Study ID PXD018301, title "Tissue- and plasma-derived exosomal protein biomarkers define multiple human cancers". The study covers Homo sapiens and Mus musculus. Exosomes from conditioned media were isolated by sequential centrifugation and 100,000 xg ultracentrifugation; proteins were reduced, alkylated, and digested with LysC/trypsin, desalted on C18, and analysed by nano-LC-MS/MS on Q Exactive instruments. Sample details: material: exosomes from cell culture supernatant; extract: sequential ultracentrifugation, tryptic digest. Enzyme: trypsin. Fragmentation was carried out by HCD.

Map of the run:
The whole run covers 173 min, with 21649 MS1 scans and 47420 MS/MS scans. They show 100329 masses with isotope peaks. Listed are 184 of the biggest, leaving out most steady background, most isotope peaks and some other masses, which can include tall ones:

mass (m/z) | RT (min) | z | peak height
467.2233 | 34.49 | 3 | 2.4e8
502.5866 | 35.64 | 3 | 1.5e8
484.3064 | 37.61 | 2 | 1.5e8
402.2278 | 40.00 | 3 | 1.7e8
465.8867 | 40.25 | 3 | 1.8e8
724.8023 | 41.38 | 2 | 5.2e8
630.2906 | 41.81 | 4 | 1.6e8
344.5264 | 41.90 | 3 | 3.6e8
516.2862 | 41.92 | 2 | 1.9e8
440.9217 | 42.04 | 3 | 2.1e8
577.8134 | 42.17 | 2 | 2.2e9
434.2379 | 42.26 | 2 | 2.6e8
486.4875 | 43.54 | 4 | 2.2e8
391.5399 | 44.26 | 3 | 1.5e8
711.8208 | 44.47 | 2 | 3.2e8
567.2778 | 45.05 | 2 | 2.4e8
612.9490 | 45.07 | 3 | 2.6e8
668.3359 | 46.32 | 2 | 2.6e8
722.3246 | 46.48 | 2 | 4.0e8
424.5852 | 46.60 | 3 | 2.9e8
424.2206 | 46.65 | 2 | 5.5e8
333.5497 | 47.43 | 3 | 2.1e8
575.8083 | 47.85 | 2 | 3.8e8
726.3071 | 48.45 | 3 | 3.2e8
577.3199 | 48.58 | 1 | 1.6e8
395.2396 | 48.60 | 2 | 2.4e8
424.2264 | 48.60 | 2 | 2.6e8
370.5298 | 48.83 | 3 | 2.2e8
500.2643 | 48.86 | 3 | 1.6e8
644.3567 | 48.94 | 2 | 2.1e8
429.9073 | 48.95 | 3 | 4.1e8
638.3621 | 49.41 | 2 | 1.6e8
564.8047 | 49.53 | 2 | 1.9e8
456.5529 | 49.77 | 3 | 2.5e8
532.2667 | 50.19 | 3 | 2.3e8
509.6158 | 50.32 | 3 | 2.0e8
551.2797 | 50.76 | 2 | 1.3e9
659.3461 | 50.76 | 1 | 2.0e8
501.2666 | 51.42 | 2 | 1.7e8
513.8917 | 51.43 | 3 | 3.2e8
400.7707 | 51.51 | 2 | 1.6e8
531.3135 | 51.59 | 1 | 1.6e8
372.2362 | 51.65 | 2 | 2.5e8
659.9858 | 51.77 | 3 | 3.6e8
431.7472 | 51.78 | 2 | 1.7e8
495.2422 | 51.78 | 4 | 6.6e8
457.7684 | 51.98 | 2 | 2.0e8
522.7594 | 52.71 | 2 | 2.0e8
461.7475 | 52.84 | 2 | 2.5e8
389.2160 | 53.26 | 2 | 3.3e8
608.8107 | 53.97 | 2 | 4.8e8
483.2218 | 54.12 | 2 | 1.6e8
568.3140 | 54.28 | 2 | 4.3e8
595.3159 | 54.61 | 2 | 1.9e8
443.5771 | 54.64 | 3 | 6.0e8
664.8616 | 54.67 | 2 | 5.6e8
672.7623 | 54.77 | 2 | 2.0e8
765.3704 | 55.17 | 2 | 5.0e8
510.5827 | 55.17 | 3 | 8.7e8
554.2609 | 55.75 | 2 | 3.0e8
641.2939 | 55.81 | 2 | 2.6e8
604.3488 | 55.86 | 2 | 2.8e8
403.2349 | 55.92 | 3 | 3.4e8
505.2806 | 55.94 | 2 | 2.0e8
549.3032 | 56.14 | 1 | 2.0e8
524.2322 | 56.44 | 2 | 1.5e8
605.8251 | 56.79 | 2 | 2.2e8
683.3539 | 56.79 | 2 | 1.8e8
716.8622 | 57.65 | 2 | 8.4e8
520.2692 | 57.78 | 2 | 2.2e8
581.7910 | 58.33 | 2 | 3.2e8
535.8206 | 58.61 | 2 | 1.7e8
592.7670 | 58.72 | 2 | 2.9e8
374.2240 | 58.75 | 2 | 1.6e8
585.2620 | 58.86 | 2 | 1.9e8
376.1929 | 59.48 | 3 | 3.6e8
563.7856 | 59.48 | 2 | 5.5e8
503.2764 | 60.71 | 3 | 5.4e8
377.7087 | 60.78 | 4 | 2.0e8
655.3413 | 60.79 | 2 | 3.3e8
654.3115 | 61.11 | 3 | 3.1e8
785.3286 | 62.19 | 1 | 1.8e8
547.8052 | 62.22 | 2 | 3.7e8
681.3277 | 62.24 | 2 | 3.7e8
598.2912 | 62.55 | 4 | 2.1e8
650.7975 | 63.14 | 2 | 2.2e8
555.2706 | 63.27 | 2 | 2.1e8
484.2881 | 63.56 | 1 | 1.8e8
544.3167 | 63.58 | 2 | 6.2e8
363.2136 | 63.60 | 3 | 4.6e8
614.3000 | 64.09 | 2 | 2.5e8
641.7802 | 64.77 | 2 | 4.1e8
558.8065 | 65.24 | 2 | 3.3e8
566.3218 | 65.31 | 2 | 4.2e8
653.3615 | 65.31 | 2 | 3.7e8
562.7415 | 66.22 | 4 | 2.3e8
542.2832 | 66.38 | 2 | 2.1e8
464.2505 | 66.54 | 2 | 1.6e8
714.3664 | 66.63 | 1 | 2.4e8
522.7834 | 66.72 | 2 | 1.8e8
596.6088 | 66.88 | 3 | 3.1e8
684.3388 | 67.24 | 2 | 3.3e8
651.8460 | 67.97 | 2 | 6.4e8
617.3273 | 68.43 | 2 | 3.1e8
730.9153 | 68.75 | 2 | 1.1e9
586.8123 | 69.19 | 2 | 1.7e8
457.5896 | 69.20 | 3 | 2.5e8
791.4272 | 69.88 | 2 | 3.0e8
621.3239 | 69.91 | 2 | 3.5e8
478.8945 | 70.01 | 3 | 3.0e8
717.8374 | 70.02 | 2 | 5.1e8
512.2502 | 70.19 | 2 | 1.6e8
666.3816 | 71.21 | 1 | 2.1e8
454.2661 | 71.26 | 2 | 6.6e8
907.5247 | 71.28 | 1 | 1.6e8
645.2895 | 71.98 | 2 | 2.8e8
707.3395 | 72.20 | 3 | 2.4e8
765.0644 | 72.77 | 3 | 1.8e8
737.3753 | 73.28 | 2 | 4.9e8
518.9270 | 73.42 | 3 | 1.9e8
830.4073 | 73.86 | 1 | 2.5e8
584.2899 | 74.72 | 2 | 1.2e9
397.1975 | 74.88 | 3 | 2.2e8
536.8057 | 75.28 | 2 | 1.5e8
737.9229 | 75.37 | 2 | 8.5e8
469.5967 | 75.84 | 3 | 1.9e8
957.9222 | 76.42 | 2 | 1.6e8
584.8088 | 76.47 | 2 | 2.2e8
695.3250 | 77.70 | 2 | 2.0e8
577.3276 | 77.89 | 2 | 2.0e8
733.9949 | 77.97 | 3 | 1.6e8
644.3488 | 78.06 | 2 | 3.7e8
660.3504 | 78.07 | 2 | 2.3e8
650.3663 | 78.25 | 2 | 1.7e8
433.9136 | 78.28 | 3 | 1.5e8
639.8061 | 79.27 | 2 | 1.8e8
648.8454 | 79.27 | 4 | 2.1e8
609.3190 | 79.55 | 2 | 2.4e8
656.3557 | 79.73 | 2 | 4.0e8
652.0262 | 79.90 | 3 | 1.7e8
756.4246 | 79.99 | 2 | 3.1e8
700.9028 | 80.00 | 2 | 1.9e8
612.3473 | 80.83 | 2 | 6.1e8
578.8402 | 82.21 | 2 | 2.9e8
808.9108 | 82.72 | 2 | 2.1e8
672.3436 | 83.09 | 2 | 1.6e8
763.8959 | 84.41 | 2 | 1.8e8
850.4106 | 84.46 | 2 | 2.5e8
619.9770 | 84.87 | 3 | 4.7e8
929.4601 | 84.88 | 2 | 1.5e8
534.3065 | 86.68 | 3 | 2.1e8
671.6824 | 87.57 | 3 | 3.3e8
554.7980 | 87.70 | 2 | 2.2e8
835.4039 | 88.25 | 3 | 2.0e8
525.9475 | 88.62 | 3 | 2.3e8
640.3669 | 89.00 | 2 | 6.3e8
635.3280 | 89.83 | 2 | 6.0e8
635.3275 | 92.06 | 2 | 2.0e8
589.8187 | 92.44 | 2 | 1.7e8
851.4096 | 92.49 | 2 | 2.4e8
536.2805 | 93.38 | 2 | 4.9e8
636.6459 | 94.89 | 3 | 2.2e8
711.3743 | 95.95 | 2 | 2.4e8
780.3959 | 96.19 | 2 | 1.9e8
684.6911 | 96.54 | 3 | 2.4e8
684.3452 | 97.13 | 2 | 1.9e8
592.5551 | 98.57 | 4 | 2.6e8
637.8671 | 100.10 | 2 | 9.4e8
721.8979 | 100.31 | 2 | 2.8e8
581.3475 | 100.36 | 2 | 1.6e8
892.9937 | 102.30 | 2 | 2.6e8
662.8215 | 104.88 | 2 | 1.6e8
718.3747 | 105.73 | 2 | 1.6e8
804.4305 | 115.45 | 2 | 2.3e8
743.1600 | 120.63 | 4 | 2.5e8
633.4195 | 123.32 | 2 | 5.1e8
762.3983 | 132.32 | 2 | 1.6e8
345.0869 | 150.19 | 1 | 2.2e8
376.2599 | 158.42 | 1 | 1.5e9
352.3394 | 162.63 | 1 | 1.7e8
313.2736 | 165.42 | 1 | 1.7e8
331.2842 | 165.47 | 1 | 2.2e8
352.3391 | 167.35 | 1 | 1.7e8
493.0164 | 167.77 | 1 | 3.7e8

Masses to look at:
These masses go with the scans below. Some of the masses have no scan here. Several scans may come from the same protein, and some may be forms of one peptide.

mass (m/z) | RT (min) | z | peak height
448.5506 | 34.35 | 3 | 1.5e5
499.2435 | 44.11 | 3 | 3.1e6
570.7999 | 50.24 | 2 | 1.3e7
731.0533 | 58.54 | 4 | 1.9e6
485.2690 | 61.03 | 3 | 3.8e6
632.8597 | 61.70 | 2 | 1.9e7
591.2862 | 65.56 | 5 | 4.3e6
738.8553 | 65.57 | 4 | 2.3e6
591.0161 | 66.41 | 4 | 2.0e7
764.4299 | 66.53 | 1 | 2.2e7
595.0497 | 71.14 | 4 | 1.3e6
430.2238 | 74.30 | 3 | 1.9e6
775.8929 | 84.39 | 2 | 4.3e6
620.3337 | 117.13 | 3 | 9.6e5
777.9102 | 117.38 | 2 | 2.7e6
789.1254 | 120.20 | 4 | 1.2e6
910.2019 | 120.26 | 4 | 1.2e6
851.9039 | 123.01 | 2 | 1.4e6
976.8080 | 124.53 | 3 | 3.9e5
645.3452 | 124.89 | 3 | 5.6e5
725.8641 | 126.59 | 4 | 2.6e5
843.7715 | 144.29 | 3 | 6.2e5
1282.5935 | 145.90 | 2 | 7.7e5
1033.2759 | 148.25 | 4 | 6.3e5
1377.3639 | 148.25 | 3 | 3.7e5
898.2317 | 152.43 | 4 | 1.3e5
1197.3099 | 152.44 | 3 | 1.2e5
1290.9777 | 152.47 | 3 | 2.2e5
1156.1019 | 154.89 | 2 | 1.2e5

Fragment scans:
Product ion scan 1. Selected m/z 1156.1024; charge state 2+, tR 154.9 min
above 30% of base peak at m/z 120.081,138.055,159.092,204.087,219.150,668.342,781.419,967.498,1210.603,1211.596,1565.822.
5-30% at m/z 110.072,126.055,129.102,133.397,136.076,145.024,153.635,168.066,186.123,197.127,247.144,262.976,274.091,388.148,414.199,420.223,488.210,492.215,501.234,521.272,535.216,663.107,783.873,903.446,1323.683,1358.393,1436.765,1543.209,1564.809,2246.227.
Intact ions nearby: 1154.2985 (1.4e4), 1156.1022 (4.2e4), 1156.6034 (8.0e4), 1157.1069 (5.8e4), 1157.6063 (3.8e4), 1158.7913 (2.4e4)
Identified fragments:
  420.223 y3 +SWK
  521.272 y4 +T
  668.342 y5 +F
  781.419 y6 +L
  967.498 y7 +W
  1210.603 y9 +GW
  1323.683 y10 +L
  1436.765 y11 +L
  1564.809 y13 +GA
  247.144 b2 +VF
  129.102 y1-H2O
  488.210 b5-NH3
  219.150 a2
  388.148 int(SGNE)
  414.199 int(GNEL)
  120.081 imm. F
  159.092 imm. W
  1211.596 y9 iso1
  1565.822 y13 iso1
Matches:
1. VFSGNELGALLGWWLFTSWK - very high

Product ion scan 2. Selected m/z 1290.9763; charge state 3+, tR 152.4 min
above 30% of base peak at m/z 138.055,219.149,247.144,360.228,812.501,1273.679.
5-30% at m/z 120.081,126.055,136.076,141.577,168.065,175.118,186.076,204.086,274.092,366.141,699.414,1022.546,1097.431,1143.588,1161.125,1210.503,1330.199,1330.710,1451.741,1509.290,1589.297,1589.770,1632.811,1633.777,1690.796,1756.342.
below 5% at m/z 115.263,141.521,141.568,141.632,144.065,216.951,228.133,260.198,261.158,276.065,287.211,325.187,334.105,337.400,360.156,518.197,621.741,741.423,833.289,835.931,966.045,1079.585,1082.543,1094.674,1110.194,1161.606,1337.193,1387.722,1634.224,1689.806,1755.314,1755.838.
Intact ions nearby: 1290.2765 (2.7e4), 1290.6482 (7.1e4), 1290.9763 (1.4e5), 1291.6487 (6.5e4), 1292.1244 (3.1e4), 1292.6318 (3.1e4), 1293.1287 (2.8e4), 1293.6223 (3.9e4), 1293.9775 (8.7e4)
Identified fragments:
  175.118 y1 +R
  699.414 y6
  812.501 y7 +L
  1143.588 y10 +SED
  1079.585 y19²⁺
  1161.125 y20²⁺ +Y
  1330.710 y23²⁺ +IPE
  1451.741 y25²⁺ +EL
  1509.290 y26²⁺ +D
  1589.297 y27²⁺ +C(+57.02)
  1632.811 y28²⁺ +S
  1755.838 y30²⁺ +MD
  247.144 b2 +VF
  360.228 b3 +I
  1097.431 b9
  1210.503 b10 +L
  219.149 a2
  228.133 int(LN)
  261.158 int(FI)
  276.065 int(C(+57.02)D)
  325.187 int(PLN)
  334.105 int(MDS)
  120.081 imm. F
  136.076 imm. Y
  1756.342 y30²⁺ iso1
Matches:
1. VFIMDSC(+57.02)DELIPEYLN(+0.98)FIRGVVDSEDLPLNISR as its M+1 isotope - moderate
2. VFIMDSC(+57.02)DELIPEYLNFIRGVVDSEDLPLNISR as its M+2 isotope - very low
The 1 Da shift has two readings: isotope or deamidation.

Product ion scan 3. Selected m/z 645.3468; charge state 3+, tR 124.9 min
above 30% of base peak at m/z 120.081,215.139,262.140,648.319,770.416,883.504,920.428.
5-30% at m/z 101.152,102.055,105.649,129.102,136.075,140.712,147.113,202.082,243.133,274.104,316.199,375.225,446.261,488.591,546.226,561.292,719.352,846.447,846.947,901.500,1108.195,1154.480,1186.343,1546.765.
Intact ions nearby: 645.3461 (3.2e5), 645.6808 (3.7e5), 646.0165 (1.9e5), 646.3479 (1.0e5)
Identified fragments:
  147.113 y1 +K
  262.140 y2 +D
  375.225 y3 +L
  446.261 y4 +A
  561.292 y5 +D
  648.319 y6 +S
  719.352 y7 +A
  920.428 y9 +SN
  846.447 y15²⁺
  243.133 b2 +EI
  901.500 b7
  129.102 y1-H2O
  770.416 b6-H2O
  883.504 b7-H2O
  102.055 a1
  215.139 a2
  202.082 int(SN)
  274.104 int(ASD)
  120.081 imm. F
  846.947 y15²⁺ iso1
Matches:
1. EIFLRELISNASDALDK - very high

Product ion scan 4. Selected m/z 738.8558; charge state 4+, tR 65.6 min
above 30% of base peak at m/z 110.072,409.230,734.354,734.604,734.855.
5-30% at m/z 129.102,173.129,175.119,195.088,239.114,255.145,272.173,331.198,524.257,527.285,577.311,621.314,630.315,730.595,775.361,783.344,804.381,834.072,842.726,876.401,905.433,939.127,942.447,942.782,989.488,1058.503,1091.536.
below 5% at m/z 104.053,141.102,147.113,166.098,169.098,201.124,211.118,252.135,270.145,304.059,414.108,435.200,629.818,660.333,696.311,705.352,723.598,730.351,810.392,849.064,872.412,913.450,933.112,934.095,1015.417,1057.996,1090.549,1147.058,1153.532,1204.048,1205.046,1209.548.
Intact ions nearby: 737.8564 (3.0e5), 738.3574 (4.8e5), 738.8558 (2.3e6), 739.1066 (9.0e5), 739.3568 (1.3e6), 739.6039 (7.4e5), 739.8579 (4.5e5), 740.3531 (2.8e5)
Identified fragments:
  175.119 y1 +R
  272.173 y2 +P
  409.230 y3 +H
  524.257 y4 +D
  696.311 y6 +GD
  783.344 y7 +S
  1015.417 y9 +TM
  1057.996 y19²⁺
  834.072 y22³⁺ +QTR
  872.412 y23³⁺ +D
  905.433 y24³⁺ +V
  939.127 y25³⁺ +T
  239.114 b2 +HT
  810.392 b22³⁺
  255.145 y2-NH3
  1209.548 y11-H2O
  435.200 b4-H2O
  804.381 b14-NH3²⁺
  211.118 a2
  734.354 p-H2O⁴⁺
  734.604 p-NH3⁴⁺
  173.129 int(TV-CO)
  201.124 int(TV)
  104.053 imm. M
  110.072 imm. H
  734.855 p-NH3⁴⁺ iso1
  1058.503 y19²⁺ iso1
Matches:
1. HTVDQTRPGAFERETVITMSGDDHPR - high

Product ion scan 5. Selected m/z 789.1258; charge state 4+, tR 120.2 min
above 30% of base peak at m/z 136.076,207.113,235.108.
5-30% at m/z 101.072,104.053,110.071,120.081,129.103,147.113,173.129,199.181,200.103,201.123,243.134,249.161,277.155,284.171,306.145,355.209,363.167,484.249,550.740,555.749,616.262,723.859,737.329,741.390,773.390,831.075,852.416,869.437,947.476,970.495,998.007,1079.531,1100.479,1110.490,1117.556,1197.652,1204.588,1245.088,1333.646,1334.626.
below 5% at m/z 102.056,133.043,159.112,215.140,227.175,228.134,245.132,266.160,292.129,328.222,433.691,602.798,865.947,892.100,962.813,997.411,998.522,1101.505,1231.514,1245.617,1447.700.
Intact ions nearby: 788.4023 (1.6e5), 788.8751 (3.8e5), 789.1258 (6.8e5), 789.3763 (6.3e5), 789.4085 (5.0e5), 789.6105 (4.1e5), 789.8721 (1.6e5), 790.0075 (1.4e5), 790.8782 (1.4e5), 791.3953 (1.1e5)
Identified fragments:
  147.113 y1 +K
  284.171 y2 +H
  355.209 y3 +A
  484.249 y4 +E
  741.390 y7 +GSI
  869.437 y8 +Q
  970.495 y9 +T
  1117.556 y10 +F
  1204.588 y11 +S
  602.798 y11²⁺
  1333.646 y12 +E
  723.859 y13²⁺ +I
  235.108 b2 +AY
  306.145 b3 +A
  129.103 y1-H2O
  266.160 y2-H2O
  852.416 y8-NH3
  207.113 a2
  173.129 int(SI-CO)
  200.103 int(AQ)
  201.123 int(SI)
  215.140 int(IE-CO)
  243.134 int(IE)
  249.161 int(YI-CO)
  277.155 int(YI)
  292.129 int(QY)
  363.167 int(AQY)
  101.072 imm. Q
  102.056 imm. E
  104.053 imm. M
  110.071 imm. H
  120.081 imm. F
  136.076 imm. Y
Matches:
1. AYAANSH(+57.02)QGQM(+15.99)LAQYIESFTQGSIEAHK - very low

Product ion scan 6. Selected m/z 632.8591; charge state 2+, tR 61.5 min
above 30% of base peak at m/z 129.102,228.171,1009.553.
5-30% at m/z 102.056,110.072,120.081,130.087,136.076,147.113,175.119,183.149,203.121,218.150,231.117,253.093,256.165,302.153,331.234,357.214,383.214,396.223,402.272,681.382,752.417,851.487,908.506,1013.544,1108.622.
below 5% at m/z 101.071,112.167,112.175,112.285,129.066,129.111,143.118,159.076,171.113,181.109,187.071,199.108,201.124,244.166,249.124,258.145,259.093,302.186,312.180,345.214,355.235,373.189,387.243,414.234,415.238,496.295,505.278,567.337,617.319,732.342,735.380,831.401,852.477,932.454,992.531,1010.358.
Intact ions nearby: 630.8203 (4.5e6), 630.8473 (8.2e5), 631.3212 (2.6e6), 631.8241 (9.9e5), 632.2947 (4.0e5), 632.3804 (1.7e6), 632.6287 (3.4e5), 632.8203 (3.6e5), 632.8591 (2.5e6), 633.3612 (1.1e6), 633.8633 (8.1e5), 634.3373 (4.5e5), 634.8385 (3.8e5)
Identified fragments:
  147.113 y1 +K
  752.417 y6
  851.487 y7 +V
  908.506 y8 +G
  228.171 b2 +KV
  357.214 b3 +E
  414.234 b4 +G
  129.102 y1-H2O
  130.087 y1-NH3
  735.380 y6-NH3
  396.223 b4-H2O
  102.056 imm. E
  136.076 imm. Y
Matches:
1. KVEGVYTNARK - moderate

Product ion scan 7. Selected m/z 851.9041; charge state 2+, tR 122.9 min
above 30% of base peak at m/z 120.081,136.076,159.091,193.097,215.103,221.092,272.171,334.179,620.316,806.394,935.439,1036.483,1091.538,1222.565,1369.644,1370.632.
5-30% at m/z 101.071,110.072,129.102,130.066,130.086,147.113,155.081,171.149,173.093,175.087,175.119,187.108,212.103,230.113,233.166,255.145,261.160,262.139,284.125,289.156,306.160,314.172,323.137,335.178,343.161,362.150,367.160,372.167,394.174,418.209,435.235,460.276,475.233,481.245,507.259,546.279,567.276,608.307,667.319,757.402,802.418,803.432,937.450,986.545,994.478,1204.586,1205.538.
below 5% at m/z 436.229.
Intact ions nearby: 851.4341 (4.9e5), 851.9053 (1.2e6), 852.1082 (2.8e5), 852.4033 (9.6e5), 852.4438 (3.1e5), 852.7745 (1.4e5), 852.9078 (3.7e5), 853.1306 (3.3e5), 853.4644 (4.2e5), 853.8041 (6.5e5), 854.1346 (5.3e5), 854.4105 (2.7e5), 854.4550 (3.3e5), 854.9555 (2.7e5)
Identified fragments:
  175.119 y1 +R
  272.171 y2 +P
  435.235 y3 +Y
  620.316 y5 +GQ
  806.394 y6 +W
  935.439 y7 +E
  1036.483 y8 +T
  1222.565 y9 +W
  1369.644 y10 +F
  221.092 b2 +GY
  334.179 b3 +L
  481.245 b4 +F
  667.319 b5 +W
  255.145 y2-NH3
  418.209 y3-NH3
  1205.538 y9-NH3
  193.097 a2
  233.166 int(LF-CO)
  261.160 int(LF)
  372.167 int(WGQ)
  101.071 imm. Q
  120.081 imm. F
  136.076 imm. Y
  159.091 imm. W
Matches:
1. GYLFWTEWGQYPR - very high

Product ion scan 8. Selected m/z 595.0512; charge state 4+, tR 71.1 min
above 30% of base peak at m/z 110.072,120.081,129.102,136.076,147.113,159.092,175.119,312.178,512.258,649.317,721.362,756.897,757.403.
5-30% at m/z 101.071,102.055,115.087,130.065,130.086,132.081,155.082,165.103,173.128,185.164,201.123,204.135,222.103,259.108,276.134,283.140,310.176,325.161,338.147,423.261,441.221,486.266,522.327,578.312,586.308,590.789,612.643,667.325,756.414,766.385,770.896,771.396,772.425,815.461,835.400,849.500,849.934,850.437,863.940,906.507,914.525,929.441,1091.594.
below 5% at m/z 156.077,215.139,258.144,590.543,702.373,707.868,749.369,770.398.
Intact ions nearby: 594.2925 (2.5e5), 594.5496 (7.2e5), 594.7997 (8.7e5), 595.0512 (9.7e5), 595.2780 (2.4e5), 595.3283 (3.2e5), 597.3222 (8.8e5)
Identified fragments:
  175.119 y1 +R
  312.178 y2 +H
  441.221 y3 +E
  512.258 y4 +A
  649.317 y5 +H
  325.161 y5²⁺
  835.400 y6 +W
  215.139 b2 +LT
  486.266 b4 +RD
  929.441 b7 +QWE
  721.362 b11²⁺
  770.896 b12²⁺ +V
  863.940 b13²⁺ +W
  338.147 int(HAE)
  101.071 imm. Q
  102.055 imm. E
  110.072 imm. H
  159.092 imm. W
  771.396 b12²⁺ iso1
Matches:
1. LTRDQWEDRIQVWHAEHR as its M+2 isotope - very high

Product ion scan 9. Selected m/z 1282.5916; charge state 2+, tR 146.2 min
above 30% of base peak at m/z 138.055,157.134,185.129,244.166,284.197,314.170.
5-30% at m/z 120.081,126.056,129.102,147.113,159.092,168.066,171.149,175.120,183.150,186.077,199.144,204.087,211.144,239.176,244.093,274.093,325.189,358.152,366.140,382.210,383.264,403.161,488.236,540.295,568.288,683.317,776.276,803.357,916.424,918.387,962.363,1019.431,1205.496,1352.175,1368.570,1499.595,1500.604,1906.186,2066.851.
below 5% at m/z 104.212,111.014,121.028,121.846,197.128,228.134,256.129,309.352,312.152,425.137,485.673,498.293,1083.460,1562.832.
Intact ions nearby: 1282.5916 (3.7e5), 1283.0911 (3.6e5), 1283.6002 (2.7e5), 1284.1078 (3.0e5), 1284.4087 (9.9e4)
Identified fragments:
  147.113 y1 +K
  244.166 y2 +P
  488.236 y4 +ED
  803.357 y6 +WE
  918.387 y7 +D
  1019.431 y8 +T
  1368.570 y10 +YW
  185.129 b2 +AI
  284.197 b3 +V
  383.264 b4 +V
  498.293 b5 +D
  129.102 y1-H2O
  157.134 a2
  171.149 int(VV-CO)
  183.150 int(PL-CO)
  199.144 int(VV)
  211.144 int(PL)
  228.134 int(LN)
  314.170 int(VVD)
  325.189 int(PLN)
  358.152 int(NGW)
  382.210 int(PLNG)
  403.161 int(WTD)
  568.288 int(PLNGW)
  159.092 imm. W
Matches:
1. AIVVDPLNGWMYWTDWEEDPK - very high

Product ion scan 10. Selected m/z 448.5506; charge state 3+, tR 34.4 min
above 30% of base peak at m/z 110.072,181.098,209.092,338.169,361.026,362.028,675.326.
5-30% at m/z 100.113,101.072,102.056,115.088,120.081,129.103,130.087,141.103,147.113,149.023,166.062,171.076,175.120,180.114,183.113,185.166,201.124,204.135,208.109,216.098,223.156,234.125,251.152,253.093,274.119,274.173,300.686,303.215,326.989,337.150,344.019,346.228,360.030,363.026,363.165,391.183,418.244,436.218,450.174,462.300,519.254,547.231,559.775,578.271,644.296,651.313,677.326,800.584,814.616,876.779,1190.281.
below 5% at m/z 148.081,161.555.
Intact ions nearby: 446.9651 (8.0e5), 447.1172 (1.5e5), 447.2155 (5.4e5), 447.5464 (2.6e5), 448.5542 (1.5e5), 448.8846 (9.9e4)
Identified fragments:
  147.113 y1 +K
  303.215 y2 +R
  418.244 y3 +D
  578.271 y4 +C(+57.02)
  675.326 y5 +P
  338.169 y5²⁺
  559.775 y9²⁺
  129.103 y1-H2O
  130.087 y1-NH3
  208.109 b2-H2O
  209.092 b2-NH3
  337.150 b3-H2O
  436.218 b4-H2O
  651.313 b6-H2O
  101.072 a1
  102.056 imm. E
Matches:
1. QPEVTNPC(+57.02)DRK - very high

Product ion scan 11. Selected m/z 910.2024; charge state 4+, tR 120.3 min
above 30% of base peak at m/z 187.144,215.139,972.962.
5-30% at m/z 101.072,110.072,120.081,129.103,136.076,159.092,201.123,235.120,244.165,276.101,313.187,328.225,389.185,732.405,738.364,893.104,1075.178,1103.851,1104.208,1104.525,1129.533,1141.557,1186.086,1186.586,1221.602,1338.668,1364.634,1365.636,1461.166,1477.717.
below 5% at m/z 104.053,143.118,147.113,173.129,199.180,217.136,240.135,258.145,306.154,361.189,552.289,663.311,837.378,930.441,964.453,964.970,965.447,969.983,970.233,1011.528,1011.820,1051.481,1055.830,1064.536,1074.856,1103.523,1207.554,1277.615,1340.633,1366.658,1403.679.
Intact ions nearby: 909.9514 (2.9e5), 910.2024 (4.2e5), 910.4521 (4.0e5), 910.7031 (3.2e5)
Identified fragments:
  147.113 y1 +K
  244.165 y2 +P
  552.289 y5 +GNH
  738.364 y6 +W
  972.962 y16²⁺
  1129.533 y19²⁺ +VVD
  1186.086 y20²⁺ +I
  1221.602 y21²⁺ +A
  1338.668 y23²⁺ +PH
  1011.820 y26³⁺ +IDE
  1103.523 y29³⁺ +SGM
  215.139 b2 +TL
  328.225 b3 +I
  129.103 y1-H2O
  964.453 y16-NH3²⁺
  187.144 a2
  173.129 int(IS-CO)
  201.123 int(IS)
  235.120 int(PH)
  240.135 int(ISG-H2O)
  258.145 int(ISG)
  276.101 int(SGM)
  306.154 int(PHA)
  389.185 int(ISGM)
  104.053 imm. M
  110.072 imm. H
  136.076 imm. Y
  159.092 imm. W
  1103.851 y29³⁺ iso1
  1186.586 y20²⁺ iso1
Matches:
1. TLISGMIDEPHAIVVDPLRGTMYWSDWGNHPK as its M+2 isotope - high

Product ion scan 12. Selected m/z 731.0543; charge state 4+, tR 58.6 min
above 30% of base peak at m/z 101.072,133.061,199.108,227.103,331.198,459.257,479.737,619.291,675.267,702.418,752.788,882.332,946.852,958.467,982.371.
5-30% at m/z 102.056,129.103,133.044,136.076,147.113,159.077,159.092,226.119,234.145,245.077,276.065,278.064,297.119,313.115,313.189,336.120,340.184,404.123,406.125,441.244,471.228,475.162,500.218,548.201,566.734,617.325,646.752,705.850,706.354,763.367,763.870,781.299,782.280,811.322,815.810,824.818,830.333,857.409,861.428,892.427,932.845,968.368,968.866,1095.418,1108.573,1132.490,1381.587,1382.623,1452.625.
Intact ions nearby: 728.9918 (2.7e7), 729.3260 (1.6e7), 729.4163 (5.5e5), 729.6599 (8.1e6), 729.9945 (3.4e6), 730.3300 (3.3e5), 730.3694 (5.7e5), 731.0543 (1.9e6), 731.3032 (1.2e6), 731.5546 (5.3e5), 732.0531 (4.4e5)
Identified fragments:
  147.113 y1 +K
  234.145 y2 +S
  459.257 y4 +PQ
  619.291 y5 +C(+57.02)
  958.467 y8 +PEI
  479.737 y8²⁺
  675.267 b5
  566.734 b9²⁺
  646.752 b10²⁺ +C(+57.02)
  752.788 b12²⁺ +PD
  781.299 b13²⁺ +G
  824.818 b14²⁺ +S
  882.332 b15²⁺ +D
  946.852 b16²⁺ +E
  982.371 b17²⁺ +A
  1095.418 b19²⁺ +PE
  129.103 y1-H2O
  441.244 y4-H2O
  471.228 y8-NH3²⁺
  500.218 b8-H2O²⁺
  815.810 b14-H2O²⁺
  199.108 int(PE-CO)
  226.119 int(PQ)
  227.103 int(PE)
  245.077 int(DE)
  276.065 int(C(+57.02)D)
  101.072 imm. Q
  102.056 imm. E
  133.044 imm. C(cam)
  159.092 imm. W
Matches:
1. GWRC(+57.02)DGERDC(+57.02)PDGSDEAPEIC(+57.02)PQSK - very high

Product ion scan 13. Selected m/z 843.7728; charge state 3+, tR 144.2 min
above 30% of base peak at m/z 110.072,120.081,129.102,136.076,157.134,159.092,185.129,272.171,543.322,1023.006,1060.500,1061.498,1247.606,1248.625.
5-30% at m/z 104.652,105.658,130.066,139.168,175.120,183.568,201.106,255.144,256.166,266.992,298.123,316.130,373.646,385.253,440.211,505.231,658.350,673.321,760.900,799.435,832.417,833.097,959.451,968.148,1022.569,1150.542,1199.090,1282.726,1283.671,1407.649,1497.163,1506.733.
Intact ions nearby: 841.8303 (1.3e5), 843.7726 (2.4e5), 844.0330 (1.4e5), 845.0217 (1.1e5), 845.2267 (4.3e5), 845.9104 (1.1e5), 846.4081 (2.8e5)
Identified fragments:
  175.120 y1 +R
  272.171 y2 +P
  385.253 y3 +L
  543.322 y5 +AS
  658.350 y6 +D
  959.451 y8 +DW
  1060.500 y9 +T
  1506.733 y12 +LFW
  1023.006 y17²⁺
  185.129 b2 +AI
  256.166 b3 +A
  1022.569 b10
  1282.726 b12 +LF
  255.144 y2-NH3
  157.134 a2
  120.081 imm. F
  159.092 imm. W
  1061.498 y9 iso1
Matches:
1. AIALDPRDGILFWTDWDASLPR as its M+1 isotope - very high

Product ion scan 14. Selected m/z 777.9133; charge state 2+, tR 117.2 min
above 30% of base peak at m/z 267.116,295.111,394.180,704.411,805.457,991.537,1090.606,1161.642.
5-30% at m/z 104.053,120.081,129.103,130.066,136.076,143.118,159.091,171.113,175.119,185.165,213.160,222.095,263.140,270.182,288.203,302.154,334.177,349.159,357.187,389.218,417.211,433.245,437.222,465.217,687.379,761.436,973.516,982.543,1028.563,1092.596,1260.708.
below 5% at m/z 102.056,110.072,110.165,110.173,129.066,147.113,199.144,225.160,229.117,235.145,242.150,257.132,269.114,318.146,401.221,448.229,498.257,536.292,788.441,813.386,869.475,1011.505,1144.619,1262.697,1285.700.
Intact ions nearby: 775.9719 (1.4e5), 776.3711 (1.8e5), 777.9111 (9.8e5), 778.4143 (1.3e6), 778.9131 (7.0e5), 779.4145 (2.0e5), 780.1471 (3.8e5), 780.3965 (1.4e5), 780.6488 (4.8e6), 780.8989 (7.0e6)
Identified fragments:
  175.119 y1 +R
  288.203 y2 +L
  704.411 y6
  805.457 y7 +T
  991.537 y8 +W
  1090.606 y9 +V
  1161.642 y10 +A
  1260.708 y11 +V
  295.111 b2 +MY
  394.180 b3 +V
  465.217 b4 +A
  687.379 y6-NH3
  1144.619 y10-NH3
  267.116 a2
  437.222 a4
  143.118 int(VA-CO)
  171.113 int(VA)
  185.165 int(VL-CO)
  213.160 int(VL)
  235.145 int(YV-CO)
  263.140 int(YV)
  270.182 int(VAV)
  318.146 int(PYG)
  334.177 int(YVA)
  417.211 int(PYGV)
  433.245 int(YVAV)
  104.053 imm. M
  136.076 imm. Y
  159.091 imm. W
Matches:
1. MYVAVWTPYGVLR - very high

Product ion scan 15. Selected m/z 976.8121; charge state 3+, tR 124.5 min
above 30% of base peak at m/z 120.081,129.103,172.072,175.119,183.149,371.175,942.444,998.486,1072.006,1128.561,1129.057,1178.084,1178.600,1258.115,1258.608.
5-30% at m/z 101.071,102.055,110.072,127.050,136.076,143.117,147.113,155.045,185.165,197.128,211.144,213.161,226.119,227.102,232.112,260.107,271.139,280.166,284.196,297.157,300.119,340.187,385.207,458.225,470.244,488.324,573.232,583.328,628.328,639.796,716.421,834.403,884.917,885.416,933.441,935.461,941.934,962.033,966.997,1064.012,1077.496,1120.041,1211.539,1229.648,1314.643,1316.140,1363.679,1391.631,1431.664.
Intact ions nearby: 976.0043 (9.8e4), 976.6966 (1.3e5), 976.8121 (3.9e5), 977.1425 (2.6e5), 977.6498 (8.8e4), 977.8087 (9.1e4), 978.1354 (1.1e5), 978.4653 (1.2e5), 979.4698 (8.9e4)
Identified fragments:
  175.119 y1 +R
  834.403 y13²⁺
  884.917 y14²⁺ +T
  941.934 y15²⁺ +N
  998.486 y16²⁺ +L
  1072.006 y17²⁺ +F
  1128.561 y18²⁺ +L
  1178.084 y19²⁺ +V
  1258.115 y20²⁺ +C(+57.02)
  1314.643 y21²⁺ +L
  300.119 b3 +SDP
  573.232 b5 +LC(+57.02)
  933.441 y15-NH3²⁺
  1120.041 y18-NH3²⁺
  371.175 int(PLC(+57.02))
  470.244 int(PLC(+57.02)V)
  583.328 int(PLC(+57.02)VL)
  101.071 imm. Q
  102.055 imm. E
  120.081 imm. F
  136.076 imm. Y
  885.416 y14²⁺ iso1
  942.444 y15²⁺ iso1
  1129.057 y18²⁺ iso1
  1258.608 y20²⁺ iso1
Matches:
1. SDPLC(+57.02)VLFLNTSGQQWYEVERTER as its M+1 isotope - high

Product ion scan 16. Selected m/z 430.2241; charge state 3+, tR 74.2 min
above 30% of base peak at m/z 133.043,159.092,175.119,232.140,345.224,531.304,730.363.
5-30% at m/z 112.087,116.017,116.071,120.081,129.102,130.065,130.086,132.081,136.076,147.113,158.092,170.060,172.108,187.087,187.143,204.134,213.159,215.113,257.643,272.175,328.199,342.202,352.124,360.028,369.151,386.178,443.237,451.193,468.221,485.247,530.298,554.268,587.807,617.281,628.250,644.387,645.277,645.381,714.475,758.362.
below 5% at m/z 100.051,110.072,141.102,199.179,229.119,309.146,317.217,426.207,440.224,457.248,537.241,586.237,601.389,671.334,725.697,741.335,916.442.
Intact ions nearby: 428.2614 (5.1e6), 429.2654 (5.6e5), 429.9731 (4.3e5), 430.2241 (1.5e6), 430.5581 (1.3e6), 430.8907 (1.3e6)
Identified fragments:
  175.119 y1 +R
  232.140 y2 +G
  345.224 y3 +I
  531.304 y4 +W
  644.387 y5 +L
  530.298 y8²⁺ +RVC(+57.02)
  587.807 y9²⁺ +D
  386.178 b3 +NDR
  485.247 b4 +V
  645.277 b5 +C(+57.02)
  758.362 b6 +L
  158.092 y1-NH3
  215.113 y2-NH3
  328.199 y3-NH3
  257.643 y4-NH3²⁺
  369.151 b3-NH3
  468.221 b4-NH3
  628.250 b5-NH3
  741.335 b6-NH3
  457.248 a4
  617.281 a5
  730.363 a6
  112.087 imm. R-NH3
  133.043 imm. C(cam)
  159.092 imm. W
Matches:
1. NDRVC(+57.02)LWIGR - very high

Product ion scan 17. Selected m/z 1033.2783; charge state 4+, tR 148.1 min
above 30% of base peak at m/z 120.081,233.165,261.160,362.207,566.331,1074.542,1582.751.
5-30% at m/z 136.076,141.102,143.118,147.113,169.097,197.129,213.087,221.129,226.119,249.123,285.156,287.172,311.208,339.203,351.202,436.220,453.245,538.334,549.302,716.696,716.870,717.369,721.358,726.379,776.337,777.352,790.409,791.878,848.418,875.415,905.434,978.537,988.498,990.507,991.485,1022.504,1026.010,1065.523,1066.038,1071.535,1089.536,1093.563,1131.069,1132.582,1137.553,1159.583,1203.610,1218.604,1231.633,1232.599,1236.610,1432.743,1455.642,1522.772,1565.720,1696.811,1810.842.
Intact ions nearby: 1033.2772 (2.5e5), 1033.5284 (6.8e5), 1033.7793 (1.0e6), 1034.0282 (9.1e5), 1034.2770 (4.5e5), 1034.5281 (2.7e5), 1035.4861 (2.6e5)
Identified fragments:
  147.113 y1 +K
  351.202 y3 +GF
  978.537 y8
  1093.563 y9 +D
  1582.751 y13
  791.878 y13²⁺
  848.418 y14²⁺ +I
  905.434 y15²⁺ +N
  990.507 y17²⁺ +GI
  1026.010 y18²⁺ +A
  1074.542 y19²⁺ +P
  716.696 y19³⁺
  1131.069 y20²⁺ +I
  1159.583 y21²⁺ +G
  1231.633 y23²⁺ +GS
  261.160 b2 +FL
  362.207 b3 +T
  721.358 b6 +PDF
  1022.504 b9 +TSL
  1137.553 b10 +D
  1236.610 b11 +V
  1565.720 y13-NH3
  1065.523 y19-H2O²⁺
  1066.038 y19-NH3²⁺
  1218.604 b11-H2O
  1432.743 b13-H2O
  233.165 a2
  141.102 int(PA-CO)
  169.097 int(PA)
  213.087 int(PD)
  221.129 int(FT-CO)
  226.119 int(PAG)
  249.123 int(FT)
  285.156 int(GIN)
  339.203 int(GIPA)
  453.245 int(PAGIN)
  566.331 int(PAGINI)
  120.081 imm. F
  136.076 imm. Y
Matches:
1. FLTPDFTSLDVLTFAGSGIPAGINIPNYDDLRQTEGFK - very high

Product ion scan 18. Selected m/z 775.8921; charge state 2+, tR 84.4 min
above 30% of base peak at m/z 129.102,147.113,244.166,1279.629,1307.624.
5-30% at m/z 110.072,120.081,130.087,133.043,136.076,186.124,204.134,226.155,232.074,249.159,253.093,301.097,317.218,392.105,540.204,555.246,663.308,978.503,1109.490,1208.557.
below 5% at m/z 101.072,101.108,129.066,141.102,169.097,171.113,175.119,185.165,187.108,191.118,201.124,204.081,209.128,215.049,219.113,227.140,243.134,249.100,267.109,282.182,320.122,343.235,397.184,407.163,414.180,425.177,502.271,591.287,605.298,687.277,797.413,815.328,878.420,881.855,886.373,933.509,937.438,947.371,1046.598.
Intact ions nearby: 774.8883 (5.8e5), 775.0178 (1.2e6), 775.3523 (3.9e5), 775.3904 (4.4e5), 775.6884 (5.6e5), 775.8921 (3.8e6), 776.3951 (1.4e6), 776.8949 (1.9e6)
Identified fragments:
  147.113 y1 +K
  244.166 y2 +P
  343.235 y3 +V
  933.509 y8
  1046.598 y9 +L
  232.074 b2 +AC(+57.02)
  392.105 b3 +C(+57.02)
  937.438 b7
  1109.490 b9 +GD
  555.246 b9²⁺
  1208.557 b10 +V
  1307.624 b11 +V
  129.102 y1-H2O
  130.087 y1-NH3
  226.155 y2-H2O
  227.140 y2-NH3
  204.081 a2
  1279.629 a11
  101.108 imm. K
  133.043 imm. C(cam)
  136.076 imm. Y
Matches:
1. AC(+57.02)C(+57.02)LLYRGDVVPK - very high

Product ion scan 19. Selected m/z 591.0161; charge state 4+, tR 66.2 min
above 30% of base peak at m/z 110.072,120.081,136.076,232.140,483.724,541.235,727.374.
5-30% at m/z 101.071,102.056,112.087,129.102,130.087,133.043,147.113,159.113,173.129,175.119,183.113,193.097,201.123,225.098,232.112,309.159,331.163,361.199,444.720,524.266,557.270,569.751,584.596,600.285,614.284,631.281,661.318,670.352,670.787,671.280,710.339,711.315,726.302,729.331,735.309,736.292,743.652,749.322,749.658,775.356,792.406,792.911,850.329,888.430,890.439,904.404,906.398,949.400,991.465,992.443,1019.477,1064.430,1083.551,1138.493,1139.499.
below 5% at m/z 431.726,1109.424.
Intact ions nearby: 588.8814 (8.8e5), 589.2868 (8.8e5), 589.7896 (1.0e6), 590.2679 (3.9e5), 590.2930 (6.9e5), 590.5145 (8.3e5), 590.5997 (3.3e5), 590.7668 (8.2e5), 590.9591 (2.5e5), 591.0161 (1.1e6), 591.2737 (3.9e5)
Identified fragments: nothing assigned
Matches: unassigned

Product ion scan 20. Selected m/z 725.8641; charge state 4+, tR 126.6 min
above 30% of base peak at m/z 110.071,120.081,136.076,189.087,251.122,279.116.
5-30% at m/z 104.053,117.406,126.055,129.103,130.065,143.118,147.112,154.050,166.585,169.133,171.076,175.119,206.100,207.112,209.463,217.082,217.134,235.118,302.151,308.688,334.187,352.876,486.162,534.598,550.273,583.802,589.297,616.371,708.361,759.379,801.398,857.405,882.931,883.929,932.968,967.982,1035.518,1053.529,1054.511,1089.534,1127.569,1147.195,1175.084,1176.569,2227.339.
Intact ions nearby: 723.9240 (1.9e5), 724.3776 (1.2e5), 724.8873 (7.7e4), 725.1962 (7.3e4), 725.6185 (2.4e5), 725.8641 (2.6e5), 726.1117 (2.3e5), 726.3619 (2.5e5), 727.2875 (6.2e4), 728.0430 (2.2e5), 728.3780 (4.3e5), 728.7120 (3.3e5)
Identified fragments:
  175.119 y1 +R
  616.371 y4 +WVR
  308.688 y4²⁺
  708.361 y10²⁺
  801.398 y12²⁺ +GE
  534.598 y12³⁺
  882.931 y13²⁺ +Y
  967.982 y15²⁺ +AV
  1175.084 y19²⁺
  217.082 b2 +SE
  1035.518 b10
  189.087 a2
  235.118 int(HP)
  302.151 int(PFG)
  334.187 int(PVH)
  110.071 imm. H
  120.081 imm. F
  136.076 imm. Y
Matches:
1. SEPVHPFGLAVYGEHIFWTDWVRR as its M+2 isotope - high

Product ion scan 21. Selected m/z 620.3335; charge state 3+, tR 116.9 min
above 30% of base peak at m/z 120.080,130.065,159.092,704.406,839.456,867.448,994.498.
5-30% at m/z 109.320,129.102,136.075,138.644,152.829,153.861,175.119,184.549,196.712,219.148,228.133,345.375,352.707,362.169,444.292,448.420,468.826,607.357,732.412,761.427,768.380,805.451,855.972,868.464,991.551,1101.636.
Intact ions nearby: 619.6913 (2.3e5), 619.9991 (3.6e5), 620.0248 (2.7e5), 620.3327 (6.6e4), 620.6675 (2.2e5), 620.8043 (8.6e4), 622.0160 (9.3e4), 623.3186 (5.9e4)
Identified fragments:
  175.119 y1 +R
  444.292 y4 +GVL
  607.357 y5 +Y
  704.406 y6 +P
  352.707 y6²⁺
  805.451 y7 +T
  991.551 y8 +W
  855.972 y14²⁺
  768.380 b6
  867.448 b7 +V
  839.456 a7
  362.169 int(TPY)
  120.080 imm. F
  136.075 imm. Y
  159.092 imm. W
Matches:
1. FRMYVAVWTPYGVLR as its M+1 isotope - very high

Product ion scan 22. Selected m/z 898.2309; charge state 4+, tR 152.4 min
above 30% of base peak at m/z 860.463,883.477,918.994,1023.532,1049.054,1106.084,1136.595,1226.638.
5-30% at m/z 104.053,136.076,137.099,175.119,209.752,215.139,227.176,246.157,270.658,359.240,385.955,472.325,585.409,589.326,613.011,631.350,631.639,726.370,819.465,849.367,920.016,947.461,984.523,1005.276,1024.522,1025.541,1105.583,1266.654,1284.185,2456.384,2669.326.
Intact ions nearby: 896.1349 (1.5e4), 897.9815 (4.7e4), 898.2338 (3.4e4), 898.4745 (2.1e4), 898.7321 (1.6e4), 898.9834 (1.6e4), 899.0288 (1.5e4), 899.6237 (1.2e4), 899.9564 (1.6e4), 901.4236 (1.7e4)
Identified fragments:
  175.119 y1 +R
  246.157 y2 +A
  359.240 y3 +L
  472.325 y4 +L
  585.409 y5 +L
  860.463 y7 +C(+57.02)D
  1023.532 y8 +Y
  1136.595 y9 +L
  631.350 b10²⁺
  883.477 b14²⁺
  589.326 b14³⁺
  918.994 b15²⁺ +A
  613.011 b15³⁺
  984.523 b16²⁺ +M
  1049.054 b17²⁺ +E
  1105.583 b18²⁺ +I
  1226.638 b20²⁺ +LE
  227.176 int(II)
  104.053 imm. M
  136.076 imm. Y
  1106.084 b18²⁺ iso1
Matches:
1. IRVEHIIREDYLVEAMEILELYC(+57.02)DLLLAR as its M+2 isotope - very high

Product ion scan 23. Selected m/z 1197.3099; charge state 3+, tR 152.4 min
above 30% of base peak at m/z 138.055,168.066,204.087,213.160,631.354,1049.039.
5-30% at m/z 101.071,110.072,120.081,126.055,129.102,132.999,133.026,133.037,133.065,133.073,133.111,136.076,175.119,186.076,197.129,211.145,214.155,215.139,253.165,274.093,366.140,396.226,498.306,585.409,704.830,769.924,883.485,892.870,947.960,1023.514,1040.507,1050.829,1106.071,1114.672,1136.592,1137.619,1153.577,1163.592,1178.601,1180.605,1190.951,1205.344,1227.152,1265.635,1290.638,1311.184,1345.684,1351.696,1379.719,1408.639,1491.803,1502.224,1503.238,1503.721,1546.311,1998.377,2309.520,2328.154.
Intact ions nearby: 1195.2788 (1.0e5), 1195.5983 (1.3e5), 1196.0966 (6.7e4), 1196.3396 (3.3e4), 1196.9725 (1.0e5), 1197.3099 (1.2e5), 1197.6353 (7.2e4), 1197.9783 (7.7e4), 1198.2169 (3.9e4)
Identified fragments:
  175.119 y1 +R
  585.409 y5
  1023.514 y8 +YC(+57.02)D
  1136.592 y9 +L
  1265.635 y10 +E
  1491.803 y12 +IL
  498.306 b4
  631.354 b10²⁺
  883.485 b14²⁺
  1049.039 b17²⁺ +AME
  1502.224 b24²⁺
  253.165 b2-NH3
  1190.951 p-NH3³⁺
  110.072 imm. H
  136.076 imm. Y
Matches:
1. IRVEHIIREDYLVEAMEILELYC(+57.02)DLLLAR as its M+2 isotope - high

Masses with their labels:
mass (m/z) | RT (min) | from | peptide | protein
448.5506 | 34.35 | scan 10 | QPEVTNPC(+57.02)DRK | LRP1
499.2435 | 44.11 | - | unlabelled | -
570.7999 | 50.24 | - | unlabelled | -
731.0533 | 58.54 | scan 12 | GWRC(+57.02)DGERDC(+57.02)PDGSDEAPEIC(+57.02)PQSK | LRP1
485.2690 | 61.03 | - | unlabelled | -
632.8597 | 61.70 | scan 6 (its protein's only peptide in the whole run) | KVEGVYTNARK (uncertain) | USP45, if the peptide is right (rests on one peptide)
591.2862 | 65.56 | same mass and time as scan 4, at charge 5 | HTVDQTRPGAFERETVITMSGDDHPR | LRP1
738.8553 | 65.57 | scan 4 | HTVDQTRPGAFERETVITMSGDDHPR | LRP1
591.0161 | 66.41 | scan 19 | unlabelled | -
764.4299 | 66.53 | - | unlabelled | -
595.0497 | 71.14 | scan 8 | LTRDQWEDRIQVWHAEHR as its M+2 isotope | EZR
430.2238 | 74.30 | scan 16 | NDRVC(+57.02)LWIGR | LRP1
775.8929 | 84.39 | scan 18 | AC(+57.02)C(+57.02)LLYRGDVVPK | TUBA4A (or a close relative)
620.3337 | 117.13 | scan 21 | FRMYVAVWTPYGVLR as its M+1 isotope | F13A1
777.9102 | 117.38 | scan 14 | MYVAVWTPYGVLR | F13A1
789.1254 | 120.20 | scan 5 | AYAANSH(+57.02)QGQM(+15.99)LAQYIESFTQGSIEAHK (only a guess) | DPP3, if the peptide is right
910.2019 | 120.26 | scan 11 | TLISGMIDEPHAIVVDPLRGTMYWSDWGNHPK as its M+2 isotope | LRP1
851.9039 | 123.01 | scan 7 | GYLFWTEWGQYPR | LRP1
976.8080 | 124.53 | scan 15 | SDPLC(+57.02)VLFLNTSGQQWYEVERTER as its M+1 isotope | CPNE3
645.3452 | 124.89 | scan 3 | EIFLRELISNASDALDK | HSP90AB1 (or a close relative)
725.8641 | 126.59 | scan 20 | SEPVHPFGLAVYGEHIFWTDWVRR as its M+2 isotope | LRP1
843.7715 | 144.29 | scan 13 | AIALDPRDGILFWTDWDASLPR as its M+1 isotope | LRP1
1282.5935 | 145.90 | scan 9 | AIVVDPLNGWMYWTDWEEDPK | LRP1
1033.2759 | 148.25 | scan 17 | FLTPDFTSLDVLTFAGSGIPAGINIPNYDDLRQTEGFK | DPP3
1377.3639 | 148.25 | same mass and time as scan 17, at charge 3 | FLTPDFTSLDVLTFAGSGIPAGINIPNYDDLRQTEGFK | DPP3
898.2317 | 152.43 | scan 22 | IRVEHIIREDYLVEAMEILELYC(+57.02)DLLLAR as its M+2 isotope | IST1
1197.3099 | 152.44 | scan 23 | IRVEHIIREDYLVEAMEILELYC(+57.02)DLLLAR as its M+2 isotope | IST1
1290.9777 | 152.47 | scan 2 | VFIMDSC(+57.02)DELIPEYLN(+0.98)FIRGVVDSEDLPLNISR as its M+1 isotope (uncertain) | HSP90AB1
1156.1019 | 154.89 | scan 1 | VFSGNELGALLGWWLFTSWK | PGM2

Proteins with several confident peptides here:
- Scans 2 and 3: 2 peptides of Heat shock protein HSP 90-beta (HSP90AB1, P08238). These scans cover residues 37-53 and 360-392 of its 724 residues. 1 of the peptides could also come from a close relative.
- Scans 4, 7, 9, 10, 11, 12, 13, 16 and 20: 9 peptides of Prolow-density lipoprotein receptor-related protein 1 (LRP1, Q07954). These scans cover residues 44-68, 652-672, 1391-1412, 2020-2032, 2310-2335, 2417-2440, 3705-3714, 3994-4025 and 4144-4154 of its 4544 residues.
- Scans 14 and 21: 2 peptides of Coagulation factor XIII A chain (F13A1, P00488). These scans cover residues 158-172 of its 732 residues.